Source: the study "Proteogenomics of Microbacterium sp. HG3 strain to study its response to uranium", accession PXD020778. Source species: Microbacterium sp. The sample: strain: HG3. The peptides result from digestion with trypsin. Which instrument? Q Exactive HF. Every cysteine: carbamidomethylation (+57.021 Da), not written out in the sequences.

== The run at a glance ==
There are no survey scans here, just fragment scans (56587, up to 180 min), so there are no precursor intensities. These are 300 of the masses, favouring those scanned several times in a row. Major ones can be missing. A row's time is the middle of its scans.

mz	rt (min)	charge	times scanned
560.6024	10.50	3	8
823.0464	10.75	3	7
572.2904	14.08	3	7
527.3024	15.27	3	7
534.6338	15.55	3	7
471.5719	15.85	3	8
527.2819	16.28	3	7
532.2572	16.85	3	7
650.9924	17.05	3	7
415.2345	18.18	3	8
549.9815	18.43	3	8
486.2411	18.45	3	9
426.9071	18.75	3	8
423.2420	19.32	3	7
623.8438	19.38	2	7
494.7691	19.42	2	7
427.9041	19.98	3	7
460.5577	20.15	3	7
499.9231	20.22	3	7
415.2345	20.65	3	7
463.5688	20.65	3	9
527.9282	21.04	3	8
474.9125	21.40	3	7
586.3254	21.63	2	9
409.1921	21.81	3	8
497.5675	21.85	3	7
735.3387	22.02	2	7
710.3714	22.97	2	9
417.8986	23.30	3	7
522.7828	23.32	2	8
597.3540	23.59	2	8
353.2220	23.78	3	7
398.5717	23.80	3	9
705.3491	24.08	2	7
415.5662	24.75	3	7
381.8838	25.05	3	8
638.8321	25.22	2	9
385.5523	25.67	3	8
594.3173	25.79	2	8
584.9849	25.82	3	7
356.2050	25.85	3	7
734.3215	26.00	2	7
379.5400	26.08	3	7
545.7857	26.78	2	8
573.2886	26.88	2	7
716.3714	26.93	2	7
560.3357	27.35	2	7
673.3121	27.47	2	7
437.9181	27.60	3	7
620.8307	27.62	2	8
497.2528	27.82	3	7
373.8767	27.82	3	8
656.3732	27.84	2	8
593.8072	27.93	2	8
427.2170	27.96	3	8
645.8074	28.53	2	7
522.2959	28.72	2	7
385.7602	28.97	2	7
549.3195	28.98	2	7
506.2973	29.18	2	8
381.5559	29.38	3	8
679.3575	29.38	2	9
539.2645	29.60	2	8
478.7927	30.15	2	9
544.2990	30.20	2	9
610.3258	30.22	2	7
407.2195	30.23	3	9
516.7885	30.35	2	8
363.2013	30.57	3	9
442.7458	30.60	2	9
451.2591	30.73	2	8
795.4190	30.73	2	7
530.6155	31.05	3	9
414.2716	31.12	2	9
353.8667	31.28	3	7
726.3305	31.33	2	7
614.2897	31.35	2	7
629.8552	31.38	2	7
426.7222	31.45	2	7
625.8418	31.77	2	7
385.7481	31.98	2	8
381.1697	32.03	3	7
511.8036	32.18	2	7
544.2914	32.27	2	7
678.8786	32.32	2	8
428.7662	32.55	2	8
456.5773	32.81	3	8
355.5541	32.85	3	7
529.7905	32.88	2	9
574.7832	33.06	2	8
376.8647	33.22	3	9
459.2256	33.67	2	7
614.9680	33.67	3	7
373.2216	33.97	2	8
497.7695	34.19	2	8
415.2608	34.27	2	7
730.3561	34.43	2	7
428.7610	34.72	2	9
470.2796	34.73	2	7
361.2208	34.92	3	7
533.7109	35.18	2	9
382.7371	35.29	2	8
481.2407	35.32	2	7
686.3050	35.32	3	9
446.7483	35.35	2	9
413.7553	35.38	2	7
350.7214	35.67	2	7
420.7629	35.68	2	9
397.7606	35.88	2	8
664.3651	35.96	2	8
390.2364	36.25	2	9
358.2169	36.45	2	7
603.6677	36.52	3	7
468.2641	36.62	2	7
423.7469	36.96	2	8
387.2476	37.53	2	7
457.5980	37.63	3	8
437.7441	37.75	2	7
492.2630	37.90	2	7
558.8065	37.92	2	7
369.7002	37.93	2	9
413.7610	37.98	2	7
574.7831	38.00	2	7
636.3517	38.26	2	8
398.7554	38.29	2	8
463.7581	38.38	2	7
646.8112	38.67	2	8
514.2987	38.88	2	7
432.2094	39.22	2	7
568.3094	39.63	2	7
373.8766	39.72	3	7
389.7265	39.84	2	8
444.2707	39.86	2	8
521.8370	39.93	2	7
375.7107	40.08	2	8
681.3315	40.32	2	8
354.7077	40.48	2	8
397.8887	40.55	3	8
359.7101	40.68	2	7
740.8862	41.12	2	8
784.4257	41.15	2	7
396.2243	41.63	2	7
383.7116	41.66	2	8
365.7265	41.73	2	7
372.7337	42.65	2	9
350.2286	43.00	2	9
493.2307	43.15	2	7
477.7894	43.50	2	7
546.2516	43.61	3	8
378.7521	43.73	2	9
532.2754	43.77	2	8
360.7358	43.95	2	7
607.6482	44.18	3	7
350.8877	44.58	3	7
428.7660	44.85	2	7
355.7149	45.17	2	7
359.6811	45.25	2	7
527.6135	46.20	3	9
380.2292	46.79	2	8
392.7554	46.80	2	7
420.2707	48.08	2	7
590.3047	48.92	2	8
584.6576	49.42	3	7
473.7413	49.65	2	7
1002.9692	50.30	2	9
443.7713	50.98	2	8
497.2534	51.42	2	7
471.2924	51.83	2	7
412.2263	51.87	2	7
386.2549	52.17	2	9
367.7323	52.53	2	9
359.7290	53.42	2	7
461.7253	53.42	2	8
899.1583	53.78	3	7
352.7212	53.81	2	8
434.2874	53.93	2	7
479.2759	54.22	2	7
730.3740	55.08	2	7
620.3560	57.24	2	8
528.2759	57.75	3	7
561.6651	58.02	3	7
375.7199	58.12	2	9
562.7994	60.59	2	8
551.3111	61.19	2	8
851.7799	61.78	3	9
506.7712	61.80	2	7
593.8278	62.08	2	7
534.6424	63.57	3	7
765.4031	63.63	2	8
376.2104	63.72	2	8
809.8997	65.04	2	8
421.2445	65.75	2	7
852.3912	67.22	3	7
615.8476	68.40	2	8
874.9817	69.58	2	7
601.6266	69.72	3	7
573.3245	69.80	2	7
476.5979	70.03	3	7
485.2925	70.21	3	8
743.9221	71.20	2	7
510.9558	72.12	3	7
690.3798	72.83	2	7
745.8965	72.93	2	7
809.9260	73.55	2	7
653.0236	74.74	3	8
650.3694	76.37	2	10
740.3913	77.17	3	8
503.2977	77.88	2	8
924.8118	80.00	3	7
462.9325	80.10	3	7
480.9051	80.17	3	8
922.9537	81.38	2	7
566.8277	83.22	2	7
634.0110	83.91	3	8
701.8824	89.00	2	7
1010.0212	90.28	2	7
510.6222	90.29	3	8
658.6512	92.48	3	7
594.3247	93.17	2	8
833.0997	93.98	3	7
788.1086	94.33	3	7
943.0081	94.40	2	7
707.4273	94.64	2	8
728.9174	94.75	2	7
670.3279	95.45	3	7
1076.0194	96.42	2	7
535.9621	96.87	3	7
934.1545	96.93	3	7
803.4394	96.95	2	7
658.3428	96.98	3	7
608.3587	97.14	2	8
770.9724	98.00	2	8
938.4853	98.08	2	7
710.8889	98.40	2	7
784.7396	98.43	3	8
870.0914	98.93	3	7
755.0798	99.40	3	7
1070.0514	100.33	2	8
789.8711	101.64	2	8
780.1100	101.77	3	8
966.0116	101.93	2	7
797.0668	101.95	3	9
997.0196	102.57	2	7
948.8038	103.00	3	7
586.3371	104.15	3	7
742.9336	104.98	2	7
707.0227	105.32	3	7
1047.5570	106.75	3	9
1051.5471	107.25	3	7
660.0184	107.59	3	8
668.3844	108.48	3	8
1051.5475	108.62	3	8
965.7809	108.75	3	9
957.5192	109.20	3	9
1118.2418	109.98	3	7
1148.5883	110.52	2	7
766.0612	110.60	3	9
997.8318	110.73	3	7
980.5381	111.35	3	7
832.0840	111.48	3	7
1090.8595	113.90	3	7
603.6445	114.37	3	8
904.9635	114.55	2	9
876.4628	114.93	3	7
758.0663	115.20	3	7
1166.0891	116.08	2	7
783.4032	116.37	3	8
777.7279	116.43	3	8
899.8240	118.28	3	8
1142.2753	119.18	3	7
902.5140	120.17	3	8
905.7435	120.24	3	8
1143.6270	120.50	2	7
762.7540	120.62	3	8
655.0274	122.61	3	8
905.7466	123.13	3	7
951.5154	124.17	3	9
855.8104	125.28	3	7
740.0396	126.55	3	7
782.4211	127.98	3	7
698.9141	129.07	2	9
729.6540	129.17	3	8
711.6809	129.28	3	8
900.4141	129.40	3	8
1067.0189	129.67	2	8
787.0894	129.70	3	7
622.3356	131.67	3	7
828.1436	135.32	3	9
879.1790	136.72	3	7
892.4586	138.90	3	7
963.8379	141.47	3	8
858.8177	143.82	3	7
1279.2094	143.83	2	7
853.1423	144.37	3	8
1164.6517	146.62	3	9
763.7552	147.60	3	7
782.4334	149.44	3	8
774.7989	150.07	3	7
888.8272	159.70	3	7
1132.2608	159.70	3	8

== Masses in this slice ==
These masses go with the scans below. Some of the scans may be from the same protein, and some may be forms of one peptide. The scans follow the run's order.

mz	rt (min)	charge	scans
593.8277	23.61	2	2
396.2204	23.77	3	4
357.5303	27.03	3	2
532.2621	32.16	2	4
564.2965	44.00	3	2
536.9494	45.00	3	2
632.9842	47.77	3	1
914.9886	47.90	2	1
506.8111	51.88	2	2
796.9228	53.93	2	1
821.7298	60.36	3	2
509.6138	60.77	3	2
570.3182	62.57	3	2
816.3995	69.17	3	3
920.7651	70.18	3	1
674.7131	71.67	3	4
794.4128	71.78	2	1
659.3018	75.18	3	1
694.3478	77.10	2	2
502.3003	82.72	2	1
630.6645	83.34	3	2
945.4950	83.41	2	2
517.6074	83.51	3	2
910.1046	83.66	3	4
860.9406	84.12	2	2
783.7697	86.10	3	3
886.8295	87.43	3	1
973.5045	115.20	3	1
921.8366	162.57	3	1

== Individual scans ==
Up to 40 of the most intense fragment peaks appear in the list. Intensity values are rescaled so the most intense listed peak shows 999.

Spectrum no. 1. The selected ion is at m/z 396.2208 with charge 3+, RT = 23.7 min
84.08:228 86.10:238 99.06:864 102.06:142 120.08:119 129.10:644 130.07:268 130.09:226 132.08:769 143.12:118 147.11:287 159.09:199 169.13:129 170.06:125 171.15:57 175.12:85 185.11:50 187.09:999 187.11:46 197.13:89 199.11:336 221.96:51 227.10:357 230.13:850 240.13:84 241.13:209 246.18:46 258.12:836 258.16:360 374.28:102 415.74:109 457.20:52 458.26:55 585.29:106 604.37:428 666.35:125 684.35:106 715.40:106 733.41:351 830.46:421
Ions assigned:
147.11  y1
246.18  y2
374.28  y3
604.37  y5
733.41  y6
830.46  y7
415.74  y7 2+
258.12  b2
129.10  y1-H2O
130.09  y1-NH3
715.40  y6-H2O
230.13  a2
457.20  internal PETE
458.26  internal TEKV
585.29  internal PETEK
684.35  internal PETEKV
84.08  Imm-K-NH3
102.06  Imm-E
159.09  Imm-W
Proposed sequence: AWVPETEKVK
Confidence: confident
Alternatives: none

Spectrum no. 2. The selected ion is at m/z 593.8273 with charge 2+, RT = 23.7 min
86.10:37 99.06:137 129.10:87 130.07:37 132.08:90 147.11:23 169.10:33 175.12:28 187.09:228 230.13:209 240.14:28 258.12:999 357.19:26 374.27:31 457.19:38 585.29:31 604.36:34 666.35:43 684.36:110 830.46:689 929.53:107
The same neutral mass as scan 1, at another charge and at about the same time. Shared peaks include that scan's b2, y1, y3, y5 and y7.
Ions assigned:
147.11  y1
374.27  y3
604.36  y5
830.46  y7
929.53  y8
258.12  b2
357.19  b3
129.10  y1-H2O
230.13  a2
457.19  internal PETE
585.29  internal PETEK
684.36  internal PETEKV
Proposed sequence: AWVPETEKVK
Confidence: confident
Alternatives: none

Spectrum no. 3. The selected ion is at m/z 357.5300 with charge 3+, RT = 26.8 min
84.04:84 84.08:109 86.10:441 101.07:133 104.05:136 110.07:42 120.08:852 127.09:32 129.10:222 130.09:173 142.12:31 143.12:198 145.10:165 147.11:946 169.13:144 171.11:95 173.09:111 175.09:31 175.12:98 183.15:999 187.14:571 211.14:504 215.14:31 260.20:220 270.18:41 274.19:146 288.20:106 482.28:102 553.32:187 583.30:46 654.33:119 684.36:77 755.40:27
Ions assigned:
175.12  y1
288.20  y2
482.28  y4
553.32  y5
684.36  y6
755.40  y7
215.14  b2
187.14  a2
86.10  Imm-L/I
104.05  Imm-M
110.07  Imm-H
Proposed sequence: TLTAMAGHLR
Confidence: confident
Alternatives: none

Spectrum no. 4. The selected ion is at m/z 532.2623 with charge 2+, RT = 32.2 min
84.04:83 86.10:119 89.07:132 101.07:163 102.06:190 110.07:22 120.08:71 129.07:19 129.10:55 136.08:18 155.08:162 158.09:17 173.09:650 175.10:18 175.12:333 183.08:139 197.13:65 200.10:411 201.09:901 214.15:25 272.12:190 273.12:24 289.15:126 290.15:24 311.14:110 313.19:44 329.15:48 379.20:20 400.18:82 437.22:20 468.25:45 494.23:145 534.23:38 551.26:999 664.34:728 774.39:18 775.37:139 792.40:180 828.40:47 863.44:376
Ions assigned:
175.12  y1
290.15  y2
437.22  y3
494.23  y4
551.26  y5
664.34  y6
792.40  y7
863.44  y8
201.09  b2
272.12  b3
400.18  b4
158.09  y1-NH3
273.12  y2-NH3
534.23  y5-NH3
775.37  y7-NH3
183.08  b2-H2O
173.09  a2
200.10  internal AQ
311.14  internal EAQ-H2O
313.19  internal AQL
329.15  internal EAQ
84.04  Imm-E-H2O
86.10  Imm-L/I
101.07  Imm-Q
102.06  Imm-E
120.08  Imm-F
Proposed sequence: AEAQLGGFDR
Confidence: confident
Alternatives: none
From: Urocanate hydratase (hutU, A0AAJ6ANV2, Microbacterium maritypicum)

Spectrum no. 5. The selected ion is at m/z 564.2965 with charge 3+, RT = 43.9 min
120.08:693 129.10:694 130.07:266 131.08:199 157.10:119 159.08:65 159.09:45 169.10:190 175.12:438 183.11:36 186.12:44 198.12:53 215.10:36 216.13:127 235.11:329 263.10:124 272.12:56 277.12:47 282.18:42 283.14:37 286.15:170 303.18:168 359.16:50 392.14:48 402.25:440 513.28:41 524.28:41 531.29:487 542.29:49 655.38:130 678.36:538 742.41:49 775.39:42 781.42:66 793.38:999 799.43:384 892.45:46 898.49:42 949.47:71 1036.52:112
Ions assigned:
175.12  y1
303.18  y2
402.25  y3
531.29  y4
678.36  y5
793.38  y6
892.45  y7
949.47  y8
159.08  b2
542.29  b6
655.38  b7
742.41  b8
799.43  b9
898.49  b10
286.15  y2-NH3
513.28  y4-H2O
524.28  b6-H2O
781.42  b9-H2O
131.08  a2
129.10  internal GV-CO
157.10  internal GV
169.10  internal PA
198.12  internal SK-H2O
215.10  internal VD
216.13  internal SK
235.11  internal DF-CO
263.10  internal DF
272.12  internal GVD
277.12  internal FE
282.18  internal PAL
359.16  internal SGVD
392.14  internal DFE
120.08  Imm-F
Proposed sequence: GTSKPALSGVDFEVQR
Confidence: confident
Alternatives: none
From: Cell division ATP-binding protein FtsE (ftsE, A0A4Y4B7T2, Microbacterium maritypicum)

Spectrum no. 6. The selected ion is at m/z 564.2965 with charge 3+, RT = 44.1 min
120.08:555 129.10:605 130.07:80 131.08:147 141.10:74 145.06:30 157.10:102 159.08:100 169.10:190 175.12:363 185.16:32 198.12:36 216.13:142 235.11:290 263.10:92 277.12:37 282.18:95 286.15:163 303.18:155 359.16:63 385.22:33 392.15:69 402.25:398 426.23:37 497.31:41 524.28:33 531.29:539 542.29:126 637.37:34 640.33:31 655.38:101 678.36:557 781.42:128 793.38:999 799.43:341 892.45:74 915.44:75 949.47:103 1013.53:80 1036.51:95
The same precursor as scan 5 and at about the same time. Shared peaks include that scan's y1, y2, y3, y4, y5, y6, y7 and y8.
Ions assigned:
175.12  y1
303.18  y2
402.25  y3
531.29  y4
678.36  y5
793.38  y6
892.45  y7
949.47  y8
1036.51  y9
159.08  b2
655.38  b7
799.43  b9
1013.53  b11
286.15  y2-NH3
385.22  y3-NH3
524.28  b6-H2O
637.37  b7-H2O
781.42  b9-H2O
131.08  a2
129.10  internal GV-CO
141.10  internal PA-CO
145.06  internal SG
157.10  internal GV
169.10  internal PA
198.12  internal SK-H2O
216.13  internal SK
235.11  internal DF-CO
263.10  internal DF
277.12  internal FE
282.18  internal PAL
359.16  internal SGVD
392.15  internal DFE
426.23  internal PALSG
120.08  Imm-F
Proposed sequence: GTSKPALSGVDFEVQR
Confidence: confident
Alternatives: none
From: Cell division ATP-binding protein FtsE (ftsE, A0A4Y4B7T2, Microbacterium maritypicum)

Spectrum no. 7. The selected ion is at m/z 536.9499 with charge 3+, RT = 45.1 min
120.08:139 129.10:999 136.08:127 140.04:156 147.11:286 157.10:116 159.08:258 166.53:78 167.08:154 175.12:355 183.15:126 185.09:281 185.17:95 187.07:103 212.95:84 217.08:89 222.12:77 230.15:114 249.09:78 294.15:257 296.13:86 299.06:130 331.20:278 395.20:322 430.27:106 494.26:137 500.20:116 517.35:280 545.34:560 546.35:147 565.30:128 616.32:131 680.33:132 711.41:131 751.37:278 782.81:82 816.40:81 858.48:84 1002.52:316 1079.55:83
Ions assigned:
147.11  y1
294.15  y2
395.20  y3
494.26  y4
565.30  y5
680.33  y6
751.37  y7
545.34  b5
858.48  b8
129.10  y1-H2O
230.15  y2-CH4SO
331.20  y3-CH4SO
430.27  y4-CH4SO
711.41  b7-H2O
517.35  a5
500.20  internal PSEAD
120.08  Imm-F
Proposed sequence: KIFGVPSEADAVTM[+15.9949]K
Confidence: confident
Alternatives: none

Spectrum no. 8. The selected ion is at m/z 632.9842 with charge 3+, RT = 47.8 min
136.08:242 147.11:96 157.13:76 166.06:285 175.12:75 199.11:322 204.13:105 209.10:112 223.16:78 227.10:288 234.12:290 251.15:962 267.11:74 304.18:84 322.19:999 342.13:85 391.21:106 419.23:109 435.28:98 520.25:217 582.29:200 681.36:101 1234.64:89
Ions assigned:
147.11  y1
204.13  y2
419.23  y5
582.29  y6
681.36  y7
1234.64  y12
227.10  b2
199.11  a2
342.13  internal PED
136.08  Imm-Y
Proposed sequence: PEVAEHPEDLVVYGGTGK
Confidence: probable
Alternatives: none
From: Urocanate hydratase (hutU, A0AAJ6ANV2, Microbacterium maritypicum)

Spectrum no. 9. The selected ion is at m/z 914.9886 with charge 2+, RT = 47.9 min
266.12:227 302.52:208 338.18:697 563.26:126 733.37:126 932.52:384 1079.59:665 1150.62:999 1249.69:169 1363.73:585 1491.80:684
Ions assigned:
932.52  y9
1079.59  y10
1150.62  y11
1249.69  y12
1363.73  y13
1491.80  y14
338.18  b3
563.26  b5-NH3
733.37  b7-NH3
266.12  internal HQ
Proposed sequence: TVHQNVAFTLQVTGASR
Confidence: probable
Alternatives: none
From: a variant or close relative of Cell division ATP-binding protein FtsE (ftsE, A0A4Y4B7T2, Microbacterium maritypicum)

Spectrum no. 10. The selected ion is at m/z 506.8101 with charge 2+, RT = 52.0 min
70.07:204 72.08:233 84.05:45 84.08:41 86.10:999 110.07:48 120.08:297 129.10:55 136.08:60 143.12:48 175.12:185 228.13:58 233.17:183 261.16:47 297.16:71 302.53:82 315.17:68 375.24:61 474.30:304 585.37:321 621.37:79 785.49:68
Ions assigned:
175.12  y1
585.37  y5
785.49  y7
228.13  b2
315.17  b3
297.16  b3-H2O
70.07  Imm-P
72.08  Imm-V
86.10  Imm-L/I
Proposed sequence: INSLPTVLR
Confidence: confident
Alternatives: none

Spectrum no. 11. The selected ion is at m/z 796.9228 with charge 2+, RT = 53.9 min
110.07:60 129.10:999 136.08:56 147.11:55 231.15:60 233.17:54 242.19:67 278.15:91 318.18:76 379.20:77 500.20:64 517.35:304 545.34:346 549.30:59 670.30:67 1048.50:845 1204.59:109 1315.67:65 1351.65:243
Compared with scan 7, the neutral mass is about 16.00 Da lighter. Recurring here: that scan's b5 and y1. Moved by the same mass: that scan's y2 to 278.15, y3 to 379.20, y5 to 549.30.
Ions assigned:
147.11  y1
278.15  y2
379.20  y3
549.30  y5
1048.50  y10
1204.59  y12
1351.65  y13
242.19  b2
545.34  b5
1315.67  b13
129.10  y1-H2O
517.35  a5
318.18  internal IFG
Proposed sequence: KIFGVPSEADAVTMK
Confidence: confident
Alternatives: none

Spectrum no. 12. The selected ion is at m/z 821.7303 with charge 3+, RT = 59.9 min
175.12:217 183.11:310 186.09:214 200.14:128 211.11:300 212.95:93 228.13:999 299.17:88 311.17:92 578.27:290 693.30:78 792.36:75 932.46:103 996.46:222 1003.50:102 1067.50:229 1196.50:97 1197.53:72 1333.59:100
Ions assigned:
175.12  y1
578.27  y4
693.30  y5
792.36  y6
996.46  y8
1067.50  y9
1333.59  y11
228.13  b2
299.17  b3
932.46  y8-CH4SO
1003.50  y9-CH4SO
211.11  b2-NH3
200.14  a2
186.09  internal NA
Proposed sequence: INAGGTTVLMATHEAGFVDQM[+15.9949]QR
Confidence: probable
Alternatives: none
From: Cell division ATP-binding protein FtsE (ftsE, A0A4Y4B7T2, Microbacterium maritypicum)

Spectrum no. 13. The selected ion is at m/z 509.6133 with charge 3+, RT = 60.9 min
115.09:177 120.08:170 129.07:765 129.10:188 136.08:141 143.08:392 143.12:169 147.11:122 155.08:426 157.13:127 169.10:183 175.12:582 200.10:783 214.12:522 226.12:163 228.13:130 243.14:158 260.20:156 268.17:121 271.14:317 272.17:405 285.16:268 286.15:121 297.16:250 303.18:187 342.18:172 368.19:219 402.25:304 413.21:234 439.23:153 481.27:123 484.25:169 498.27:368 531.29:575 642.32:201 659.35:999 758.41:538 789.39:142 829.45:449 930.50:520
Ions assigned:
175.12  y1
303.18  y2
402.25  y3
531.29  y4
659.35  y5
758.41  y6
829.45  y7
930.50  y8
129.07  b2
200.10  b3
271.14  b4
342.18  b5
413.21  b6
484.25  b7
286.15  y2-NH3
642.32  y5-NH3
243.14  a4
115.09  internal AA-CO
143.08  internal AA
214.12  internal AAA
228.13  internal VQ
285.16  internal AAAA
Proposed sequence: GAAAAAALTAVQEVQR
Confidence: confident
Alternatives: none
From: Cell division ATP-binding protein FtsE (ftsE, A0A4Y4B7T2, Microbacterium maritypicum)

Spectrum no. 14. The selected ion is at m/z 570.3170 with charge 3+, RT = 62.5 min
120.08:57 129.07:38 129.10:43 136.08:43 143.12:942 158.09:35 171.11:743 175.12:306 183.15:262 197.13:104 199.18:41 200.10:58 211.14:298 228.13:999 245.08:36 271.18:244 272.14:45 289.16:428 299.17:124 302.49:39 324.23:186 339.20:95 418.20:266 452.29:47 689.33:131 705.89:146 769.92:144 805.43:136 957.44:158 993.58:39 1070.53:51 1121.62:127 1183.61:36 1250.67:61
Ions assigned:
175.12  y1
289.16  y2
418.20  y3
689.33  y5
705.89  y12 2+
769.92  y14 2+
805.43  y15 2+
171.11  b2
228.13  b3
299.17  b4
158.09  y1-NH3
272.14  y2-NH3
957.44  y8-NH3
1070.53  y9-NH3
1183.61  y10-NH3
143.12  a2
271.18  a4
129.07  internal AG
183.15  internal PL-CO
200.10  internal AGA
211.14  internal PL
245.08  internal DE
324.23  internal PLL
339.20  internal GAPL
Proposed sequence: VAGAPLLIGLDRDENR
Confidence: confident
Alternatives: none
From: 2-oxoglutarate dehydrogenase (MLI01_01790, A0A4Y4B530, Microbacterium maritypicum)

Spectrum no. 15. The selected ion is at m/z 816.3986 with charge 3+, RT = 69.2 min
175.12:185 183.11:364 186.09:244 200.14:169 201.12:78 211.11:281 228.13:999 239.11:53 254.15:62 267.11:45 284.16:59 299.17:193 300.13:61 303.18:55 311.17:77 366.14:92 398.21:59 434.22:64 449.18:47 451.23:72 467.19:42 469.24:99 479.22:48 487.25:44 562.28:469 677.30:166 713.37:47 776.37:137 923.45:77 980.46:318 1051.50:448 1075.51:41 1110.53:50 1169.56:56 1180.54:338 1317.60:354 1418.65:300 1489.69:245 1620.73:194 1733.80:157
Compared with scan 12, this peptide measures about 16.00 Da lighter. The peaks in common include scan 12's b2, b3 and y1. Moved by the same mass: that scan's y4 to 562.28, y5 to 677.30, y6 to 776.37, y8 to 980.46, y9 to 1051.50.
Ions assigned:
175.12  y1
303.18  y2
434.22  y3
562.28  y4
677.30  y5
776.37  y6
923.45  y7
980.46  y8
1051.50  y9
1180.54  y10
1317.60  y11
1418.65  y12
1489.69  y13
1620.73  y14
1733.80  y15
1110.53  y21 2+
228.13  b2
299.17  b3
211.11  b2-NH3
200.14  a2
183.11  internal TV-H2O
186.09  internal NA
201.12  internal TV
239.11  internal TH
267.11  internal HE
300.13  internal NAGG
Proposed sequence: INAGGTTVLMATHEAGFVDQMQR
Confidence: confident
Alternatives: none
From: Cell division ATP-binding protein FtsE (ftsE, A0A4Y4B7T2, Microbacterium maritypicum)

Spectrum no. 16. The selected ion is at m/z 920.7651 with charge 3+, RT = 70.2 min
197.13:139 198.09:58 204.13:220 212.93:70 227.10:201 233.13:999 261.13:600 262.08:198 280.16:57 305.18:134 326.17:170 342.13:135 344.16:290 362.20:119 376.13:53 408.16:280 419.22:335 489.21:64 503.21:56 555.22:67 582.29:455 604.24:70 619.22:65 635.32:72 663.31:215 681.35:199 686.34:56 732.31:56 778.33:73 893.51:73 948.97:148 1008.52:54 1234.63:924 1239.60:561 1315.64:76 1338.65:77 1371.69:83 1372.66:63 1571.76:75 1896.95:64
Relative to scan 8, the neutral mass is about 863.34 Da heavier. Recurring here: scan 8's y2, y5, y6, y7 and y12.
Ions assigned:
204.13  y2
305.18  y3
362.20  y4
419.22  y5
582.29  y6
681.35  y7
893.51  y9
1234.63  y12
1371.69  y13
686.34  y13 2+
1571.76  y15
948.97  y18 2+
261.13  b2
408.16  b3
197.13  b2-CH4SO
344.16  b3-CH4SO
619.22  b5-NH3
732.31  b6-NH3
233.13  a2
227.10  internal PE
262.08  internal M[+15.9949]N
342.13  internal DPE
489.21  internal LM[+15.9949]NN
663.31  internal PEVAEH
Proposed sequence: M[+15.9949]LM[+15.9949]NNLDPEVAEHPEDLVVYGGTGK
Confidence: confident
Alternatives: none
From: Urocanate hydratase (hutU, A0AAJ6ANV2, Microbacterium maritypicum)

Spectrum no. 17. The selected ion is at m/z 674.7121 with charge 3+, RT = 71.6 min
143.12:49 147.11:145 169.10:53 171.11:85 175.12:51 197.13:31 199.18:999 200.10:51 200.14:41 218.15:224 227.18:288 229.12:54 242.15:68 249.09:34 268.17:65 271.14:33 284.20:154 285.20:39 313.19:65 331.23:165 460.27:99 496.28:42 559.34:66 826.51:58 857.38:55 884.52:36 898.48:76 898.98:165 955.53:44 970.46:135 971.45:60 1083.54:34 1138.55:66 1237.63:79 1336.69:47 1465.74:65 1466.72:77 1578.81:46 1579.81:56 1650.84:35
Ions assigned:
147.11  y1
218.15  y2
331.23  y3
460.27  y4
559.34  y5
826.51  y8
898.48  y18 2+
227.18  b2
284.20  b3
1083.54  b11
200.14  y2-H2O
199.18  a2
143.12  internal LG-CO
169.10  internal PA
171.11  internal LG
200.10  internal GAA
229.12  internal DL
242.15  internal LGA
268.17  internal PAV
271.14  internal GAAA
313.19  internal LGAA
496.28  internal PAVVE
Proposed sequence: ILGAAAEEGRDLPAVVELAK
Confidence: probable
Alternatives: none

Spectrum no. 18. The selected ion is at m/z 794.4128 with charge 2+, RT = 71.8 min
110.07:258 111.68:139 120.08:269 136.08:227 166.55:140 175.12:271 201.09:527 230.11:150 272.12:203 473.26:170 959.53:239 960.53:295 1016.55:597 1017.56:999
Ions assigned:
175.12  y1
201.09  b2
272.12  b3
120.08  Imm-F
Proposed sequence: AEAADLGGASPLVNFR
Confidence: possible
Alternatives: AEAADLGGPSPLVSFR via the M+1 peak - possible
The fragments do not clearly separate these candidates.

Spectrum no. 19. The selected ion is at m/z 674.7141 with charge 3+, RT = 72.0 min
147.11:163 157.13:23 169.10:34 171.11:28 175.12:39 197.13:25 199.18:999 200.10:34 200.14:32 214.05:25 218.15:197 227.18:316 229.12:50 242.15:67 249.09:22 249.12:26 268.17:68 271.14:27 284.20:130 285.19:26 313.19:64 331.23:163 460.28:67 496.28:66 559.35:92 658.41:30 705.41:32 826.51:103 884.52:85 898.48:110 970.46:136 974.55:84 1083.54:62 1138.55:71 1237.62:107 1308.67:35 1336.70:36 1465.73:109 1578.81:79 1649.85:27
The same precursor as scan 17 and at about the same time. Recurring here: that scan's b11, y1, y2, y3, y4, y5, y8 and y18 2+.
Ions assigned:
147.11  y1
218.15  y2
331.23  y3
460.28  y4
559.35  y5
658.41  y6
826.51  y8
898.48  y18 2+
227.18  b2
284.20  b3
1083.54  b11
200.14  y2-H2O
199.18  a2
169.10  internal PA
171.11  internal LG
200.10  internal GAA
229.12  internal DL
242.15  internal LGA
268.17  internal PAV
271.14  internal GAAA
313.19  internal LGAA
496.28  internal PAVVE
Proposed sequence: ILGAAAEEGRDLPAVVELAK
Confidence: confident
Alternatives: none

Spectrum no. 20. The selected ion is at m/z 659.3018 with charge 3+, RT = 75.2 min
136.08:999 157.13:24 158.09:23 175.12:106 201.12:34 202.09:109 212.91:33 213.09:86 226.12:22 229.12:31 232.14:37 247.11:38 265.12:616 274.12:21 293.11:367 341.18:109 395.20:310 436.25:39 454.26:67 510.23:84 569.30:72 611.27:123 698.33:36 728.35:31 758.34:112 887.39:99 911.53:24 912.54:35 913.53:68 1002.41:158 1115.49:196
Ions assigned:
175.12  y1
232.14  y2
395.20  y3
510.23  y4
611.27  y5
758.34  y6
887.39  y7
1002.41  y8
1115.49  y9
728.35  y12 2+
293.11  b2
158.09  y1-NH3
247.11  y4-NH3 2+
265.12  a2
201.12  internal ID-CO
213.09  internal DP
229.12  internal ID
341.18  internal PDK
454.26  internal PDKL
698.33  internal PDKLDE
136.08  Imm-Y
Proposed sequence: YEIDPDKLDEFTDYGR
Confidence: confident
Alternatives: none

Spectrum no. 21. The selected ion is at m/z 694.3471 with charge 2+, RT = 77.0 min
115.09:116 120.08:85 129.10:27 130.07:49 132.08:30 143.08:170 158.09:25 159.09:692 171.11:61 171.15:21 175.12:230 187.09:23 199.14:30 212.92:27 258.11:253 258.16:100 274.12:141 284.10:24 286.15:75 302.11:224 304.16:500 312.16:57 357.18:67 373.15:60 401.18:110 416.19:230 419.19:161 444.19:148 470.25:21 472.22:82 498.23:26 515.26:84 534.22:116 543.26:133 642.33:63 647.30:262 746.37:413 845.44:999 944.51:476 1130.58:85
Ions assigned:
175.12  y1
304.16  y2
419.19  y3
534.22  y4
647.30  y5
746.37  y6
845.44  y7
944.51  y8
1130.58  y9
143.08  b2
258.11  b3
444.19  b4
543.26  b5
642.33  b6
158.09  y1-NH3
286.15  y2-H2O
401.18  y3-H2O
115.09  a2
416.19  a4
515.26  a5
171.15  internal VV-CO
199.14  internal VV
274.12  internal DW-CO
302.11  internal DW
373.15  internal ADW
472.22  internal ADWV
159.09  Imm-W
Proposed sequence: AADWVVVIDDER
Confidence: confident
Alternatives: none

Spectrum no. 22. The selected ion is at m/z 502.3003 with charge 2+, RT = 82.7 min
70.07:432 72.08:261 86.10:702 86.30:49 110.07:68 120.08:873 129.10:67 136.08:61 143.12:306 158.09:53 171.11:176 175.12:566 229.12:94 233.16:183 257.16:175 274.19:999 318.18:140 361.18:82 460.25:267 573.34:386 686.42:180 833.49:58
Ions assigned:
175.12  y1
274.19  y2
573.34  y5
833.49  y7
171.11  b2
158.09  y1-NH3
257.16  y2-NH3
143.12  a2
318.18  internal GLF
72.08  Imm-V
86.10  Imm-L/I
120.08  Imm-F
Proposed sequence: LGLFEAVVR
Confidence: possible
Alternatives: LGFLEAVVR - possible
The peaks leave doubt about the order of one residue pair.
From: TetR family transcriptional regulator (RSA3_00540, A0A147FCH3, Microbacterium testaceum), if the peptide is right

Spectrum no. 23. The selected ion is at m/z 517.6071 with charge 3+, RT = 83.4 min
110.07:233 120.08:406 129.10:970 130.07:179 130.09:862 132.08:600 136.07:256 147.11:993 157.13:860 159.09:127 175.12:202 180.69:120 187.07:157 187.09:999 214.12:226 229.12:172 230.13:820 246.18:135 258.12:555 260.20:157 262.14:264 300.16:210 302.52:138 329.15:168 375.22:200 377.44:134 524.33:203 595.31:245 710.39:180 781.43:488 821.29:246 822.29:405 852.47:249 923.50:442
Ions assigned:
175.12  y1
524.33  y4
710.39  y6
781.43  y7
852.47  y8
923.50  y9
258.12  b2
230.13  a2
214.12  internal AAA
300.16  internal IDA
329.15  internal DAAA
110.07  Imm-H
159.09  Imm-W
Proposed sequence: AWIDAAAAAADHVLR
Confidence: confident
Alternatives: none

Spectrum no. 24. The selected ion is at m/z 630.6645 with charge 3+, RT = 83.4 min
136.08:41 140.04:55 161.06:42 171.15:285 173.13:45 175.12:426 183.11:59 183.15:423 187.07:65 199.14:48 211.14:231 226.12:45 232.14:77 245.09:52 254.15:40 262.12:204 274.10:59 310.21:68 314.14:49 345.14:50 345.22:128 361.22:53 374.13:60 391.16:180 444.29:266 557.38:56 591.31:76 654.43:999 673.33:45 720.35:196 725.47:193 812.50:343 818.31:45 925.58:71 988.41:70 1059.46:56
Ions assigned:
175.12  y1
232.14  y2
345.22  y3
444.29  y4
557.38  y5
654.43  y6
725.47  y7
812.50  y8
925.58  y9
262.12  b2
391.16  b3
245.09  b2-NH3
374.13  b3-NH3
183.15  internal PI-CO
187.07  internal GE
211.14  internal PI
274.10  internal SGE
310.21  internal PIV
345.14  internal ASGE
Proposed sequence: FNEMVASGELSAPIVIGR
Confidence: confident
Alternatives: none
From: Urocanate hydratase (hutU, A0AAJ6ANV2, Microbacterium maritypicum)

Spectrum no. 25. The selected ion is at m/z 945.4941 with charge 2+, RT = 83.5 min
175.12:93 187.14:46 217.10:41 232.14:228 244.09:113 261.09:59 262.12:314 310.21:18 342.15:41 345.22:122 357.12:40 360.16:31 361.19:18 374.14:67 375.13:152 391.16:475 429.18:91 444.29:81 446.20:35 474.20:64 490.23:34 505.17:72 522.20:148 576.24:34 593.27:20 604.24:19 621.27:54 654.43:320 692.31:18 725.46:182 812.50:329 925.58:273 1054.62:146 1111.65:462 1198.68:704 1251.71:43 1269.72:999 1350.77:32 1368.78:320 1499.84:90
Same neutral mass as scan 24, in a different charge state and at about the same time. The peaks in common include that scan's y1, y2, y3, y4, y6, y7, y8 and y9.
Ions assigned:
175.12  y1
232.14  y2
345.22  y3
444.29  y4
654.43  y6
725.46  y7
812.50  y8
925.58  y9
1054.62  y10
1111.65  y11
1198.68  y12
1269.72  y13
1368.78  y14
1499.84  y15
262.12  b2
391.16  b3
522.20  b4
621.27  b5
692.31  b6
1251.71  y13-H2O
1350.77  y14-H2O
374.14  b3-NH3
505.17  b4-NH3
604.24  b5-NH3
593.27  a5
244.09  internal NE
261.09  internal EM
310.21  internal PIV
342.15  internal EMV-H2O
357.12  internal NEM-H2O
360.16  internal EMV
375.13  internal NEM
474.20  internal NEMV
Proposed sequence: FNEMVASGELSAPIVIGR
Confidence: confident
Alternatives: none
From: Urocanate hydratase (hutU, A0AAJ6ANV2, Microbacterium maritypicum)

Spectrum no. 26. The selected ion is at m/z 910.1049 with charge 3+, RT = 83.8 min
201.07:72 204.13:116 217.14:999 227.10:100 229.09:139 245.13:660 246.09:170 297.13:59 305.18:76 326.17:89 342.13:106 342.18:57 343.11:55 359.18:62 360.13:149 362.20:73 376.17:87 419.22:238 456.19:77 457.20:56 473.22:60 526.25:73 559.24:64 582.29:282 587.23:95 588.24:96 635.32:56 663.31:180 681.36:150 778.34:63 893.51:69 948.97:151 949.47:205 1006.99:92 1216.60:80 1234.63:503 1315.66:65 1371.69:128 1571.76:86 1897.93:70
Compared with scan 16, this peptide measures about 31.98 Da lighter. Recurring here: scan 16's y5, y6, y7, y9, y12, y13, y15 and y18 2+. Shifted by that mass: scan 16's b3 to 376.17.
Ions assigned:
204.13  y2
305.18  y3
362.20  y4
419.22  y5
582.29  y6
681.36  y7
893.51  y9
1234.63  y12
1371.69  y13
1571.76  y15
948.97  y18 2+
245.13  b2
376.17  b3
587.23  b5-NH3
217.14  a2
227.10  internal PE
229.09  internal NN
246.09  internal MN
326.17  internal LDP
342.13  internal DPE
342.18  internal NNL
359.18  internal LMN
360.13  internal MNN
457.20  internal NNLD
473.22  internal LMNN
526.25  internal PEVAE
663.31  internal PEVAEH
949.47  y18 2+ 13C
Proposed sequence: MLMNNLDPEVAEHPEDLVVYGGTGK
Confidence: confident
Alternatives: none
From: Urocanate hydratase (hutU, A0AAJ6ANV2, Microbacterium maritypicum)

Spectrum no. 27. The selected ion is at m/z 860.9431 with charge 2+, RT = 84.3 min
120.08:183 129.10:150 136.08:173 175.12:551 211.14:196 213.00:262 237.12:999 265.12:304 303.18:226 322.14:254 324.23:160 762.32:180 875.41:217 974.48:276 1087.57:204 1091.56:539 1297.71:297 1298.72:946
Ions assigned:
175.12  y1
762.32  y6
875.41  y7
974.48  y8
1087.57  y9
1297.71  y11
265.12  b2
322.14  b3
237.12  a2
211.14  internal PL
324.23  internal PLL
136.08  Imm-Y
1298.72  y11 13C
Proposed sequence: TYGTPLLVLDEDEVR via the M+1 peak
Confidence: confident
Alternatives: none
From: Diaminopimelate decarboxylase (lysA, A0AAD3X6Q1, Microbacterium maritypicum)

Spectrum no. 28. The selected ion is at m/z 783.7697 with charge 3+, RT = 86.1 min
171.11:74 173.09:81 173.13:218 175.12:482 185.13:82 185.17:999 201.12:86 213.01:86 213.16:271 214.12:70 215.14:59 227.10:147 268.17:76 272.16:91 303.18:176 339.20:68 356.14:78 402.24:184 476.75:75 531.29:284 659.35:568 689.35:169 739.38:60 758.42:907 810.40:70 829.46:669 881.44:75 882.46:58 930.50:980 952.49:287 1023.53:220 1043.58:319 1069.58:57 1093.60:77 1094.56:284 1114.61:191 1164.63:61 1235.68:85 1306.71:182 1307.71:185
Against scan 13, the neutral mass is about 822.47 Da heavier. Shared peaks include scan 13's y1, y2, y3, y4, y5, y6, y7 and y8. Shifted by that mass: that scan's b4 to 1093.60 (b11 here), b5 to 1164.63 (b12 here), b6 to 1235.68 (b13 here), b7 to 1306.71 (b14 here).
Ions assigned:
175.12  y1
303.18  y2
402.24  y3
531.29  y4
659.35  y5
758.42  y6
829.46  y7
930.50  y8
1043.58  y9
1114.61  y10
213.16  b2
1093.60  b11
1164.63  b12
1235.68  b13
1306.71  b14
185.17  a2
171.11  internal AV
173.09  internal TA
185.13  internal AL
214.12  internal AAA
215.14  internal LT
227.10  internal PE
272.16  internal TAV
356.14  internal PEE
1307.71  b14 13C
Proposed sequence: LVPEEVRGAAAAAALTAVQEVQR
Confidence: confident
Alternatives: none
From: Cell division ATP-binding protein FtsE (ftsE, A0A4Y4B7T2, Microbacterium maritypicum)

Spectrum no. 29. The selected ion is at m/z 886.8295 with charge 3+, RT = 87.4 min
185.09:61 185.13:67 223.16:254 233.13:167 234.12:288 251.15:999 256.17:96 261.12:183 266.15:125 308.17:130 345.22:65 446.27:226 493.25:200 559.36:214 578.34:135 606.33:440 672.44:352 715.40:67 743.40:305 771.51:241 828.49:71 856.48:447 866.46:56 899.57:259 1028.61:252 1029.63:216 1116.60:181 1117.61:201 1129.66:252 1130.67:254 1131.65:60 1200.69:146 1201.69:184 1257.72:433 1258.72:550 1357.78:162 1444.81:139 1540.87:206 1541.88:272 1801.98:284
Ions assigned: -
Proposed sequence: not identified

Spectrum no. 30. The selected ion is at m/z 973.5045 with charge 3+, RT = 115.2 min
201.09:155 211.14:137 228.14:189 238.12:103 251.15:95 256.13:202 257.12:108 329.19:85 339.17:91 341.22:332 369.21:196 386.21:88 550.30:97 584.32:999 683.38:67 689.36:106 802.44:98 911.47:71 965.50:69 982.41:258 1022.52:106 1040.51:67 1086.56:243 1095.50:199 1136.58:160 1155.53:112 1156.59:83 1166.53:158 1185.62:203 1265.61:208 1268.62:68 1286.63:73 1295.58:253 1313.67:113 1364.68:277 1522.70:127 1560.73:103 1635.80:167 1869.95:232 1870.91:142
Ions assigned:
689.36  y6
802.44  y7
965.50  y8
1022.52  y9
1136.58  y10
1265.61  y11
1364.68  y12
1086.56  b10
1185.62  b11
1313.67  b12
584.32  b11-H2O 2+
341.22  internal LVQ
Proposed sequence: LGRPDEYAALVQQIVENGYLNGETIR
Confidence: probable
Alternatives: none

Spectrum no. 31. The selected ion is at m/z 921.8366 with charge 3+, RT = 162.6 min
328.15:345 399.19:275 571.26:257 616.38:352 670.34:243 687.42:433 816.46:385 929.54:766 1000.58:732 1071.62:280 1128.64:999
Ions assigned:
616.38  y6
687.42  y7
816.46  y8
929.54  y9
1000.58  y10
1071.62  y11
1128.64  y12
399.19  b4
571.26  b6
670.34  b7
328.15  internal PET
Proposed sequence: TAPETAVGPVSAALADLAGAALEASLAVAR
Confidence: probable
Alternatives: none

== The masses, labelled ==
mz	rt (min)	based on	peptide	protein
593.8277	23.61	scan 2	AWVPETEKVK	-
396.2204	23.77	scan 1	AWVPETEKVK	-
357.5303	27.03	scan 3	TLTAMAGHLR	-
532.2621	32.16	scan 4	AEAQLGGFDR	hutU
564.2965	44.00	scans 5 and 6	GTSKPALSGVDFEVQR	ftsE
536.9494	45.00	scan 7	KIFGVPSEADAVTM[+15.9949]K	-
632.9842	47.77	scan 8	PEVAEHPEDLVVYGGTGK	hutU
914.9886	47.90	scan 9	TVHQNVAFTLQVTGASR	a variant or close relative of ftsE
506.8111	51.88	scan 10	INSLPTVLR	-
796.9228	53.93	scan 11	KIFGVPSEADAVTMK	-
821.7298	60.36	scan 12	INAGGTTVLMATHEAGFVDQM[+15.9949]QR	ftsE
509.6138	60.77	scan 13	GAAAAAALTAVQEVQR	ftsE
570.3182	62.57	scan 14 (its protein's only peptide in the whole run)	VAGAPLLIGLDRDENR	2-oxoglutarate dehydrogenase (A0A4Y4B530) (rests on one peptide)
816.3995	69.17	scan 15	INAGGTTVLMATHEAGFVDQMQR	ftsE
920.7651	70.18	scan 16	M[+15.9949]LM[+15.9949]NNLDPEVAEHPEDLVVYGGTGK	hutU
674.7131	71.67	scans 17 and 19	ILGAAAEEGRDLPAVVELAK	-
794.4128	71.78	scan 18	AEAADLGGASPLVNFR (uncertain)	-
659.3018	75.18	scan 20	YEIDPDKLDEFTDYGR	-
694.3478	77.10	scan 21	AADWVVVIDDER	-
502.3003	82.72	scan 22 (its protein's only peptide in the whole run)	LGLFEAVVR (uncertain)	TetR family transcriptional regulator (A0A147FCH3), if the peptide is right (rests on one peptide)
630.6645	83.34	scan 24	FNEMVASGELSAPIVIGR	hutU
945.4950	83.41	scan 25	FNEMVASGELSAPIVIGR	hutU
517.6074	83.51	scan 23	AWIDAAAAAADHVLR	-
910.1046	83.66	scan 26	MLMNNLDPEVAEHPEDLVVYGGTGK	hutU
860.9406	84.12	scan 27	TYGTPLLVLDEDEVR via the M+1 peak	lysA
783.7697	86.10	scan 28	LVPEEVRGAAAAAALTAVQEVQR	ftsE
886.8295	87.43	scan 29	unlabelled	-
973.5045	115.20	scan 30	LGRPDEYAALVQQIVENGYLNGETIR	-
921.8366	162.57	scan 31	TAPETAVGPVSAALADLAGAALEASLAVAR	-

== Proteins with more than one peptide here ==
- Scans 4, 8, 16, 24, 25 and 26: 4 peptides of Urocanate hydratase (hutU, A0AAJ6ANV2, Microbacterium maritypicum). These scans cover residues 33-57, 328-337 and 424-441 of its 554 residues.
- Scans 5, 6, 9, 12, 13, 15 and 28: 5 peptides of Cell division ATP-binding protein FtsE (ftsE, A0A4Y4B7T2, Microbacterium maritypicum) or of its close relatives.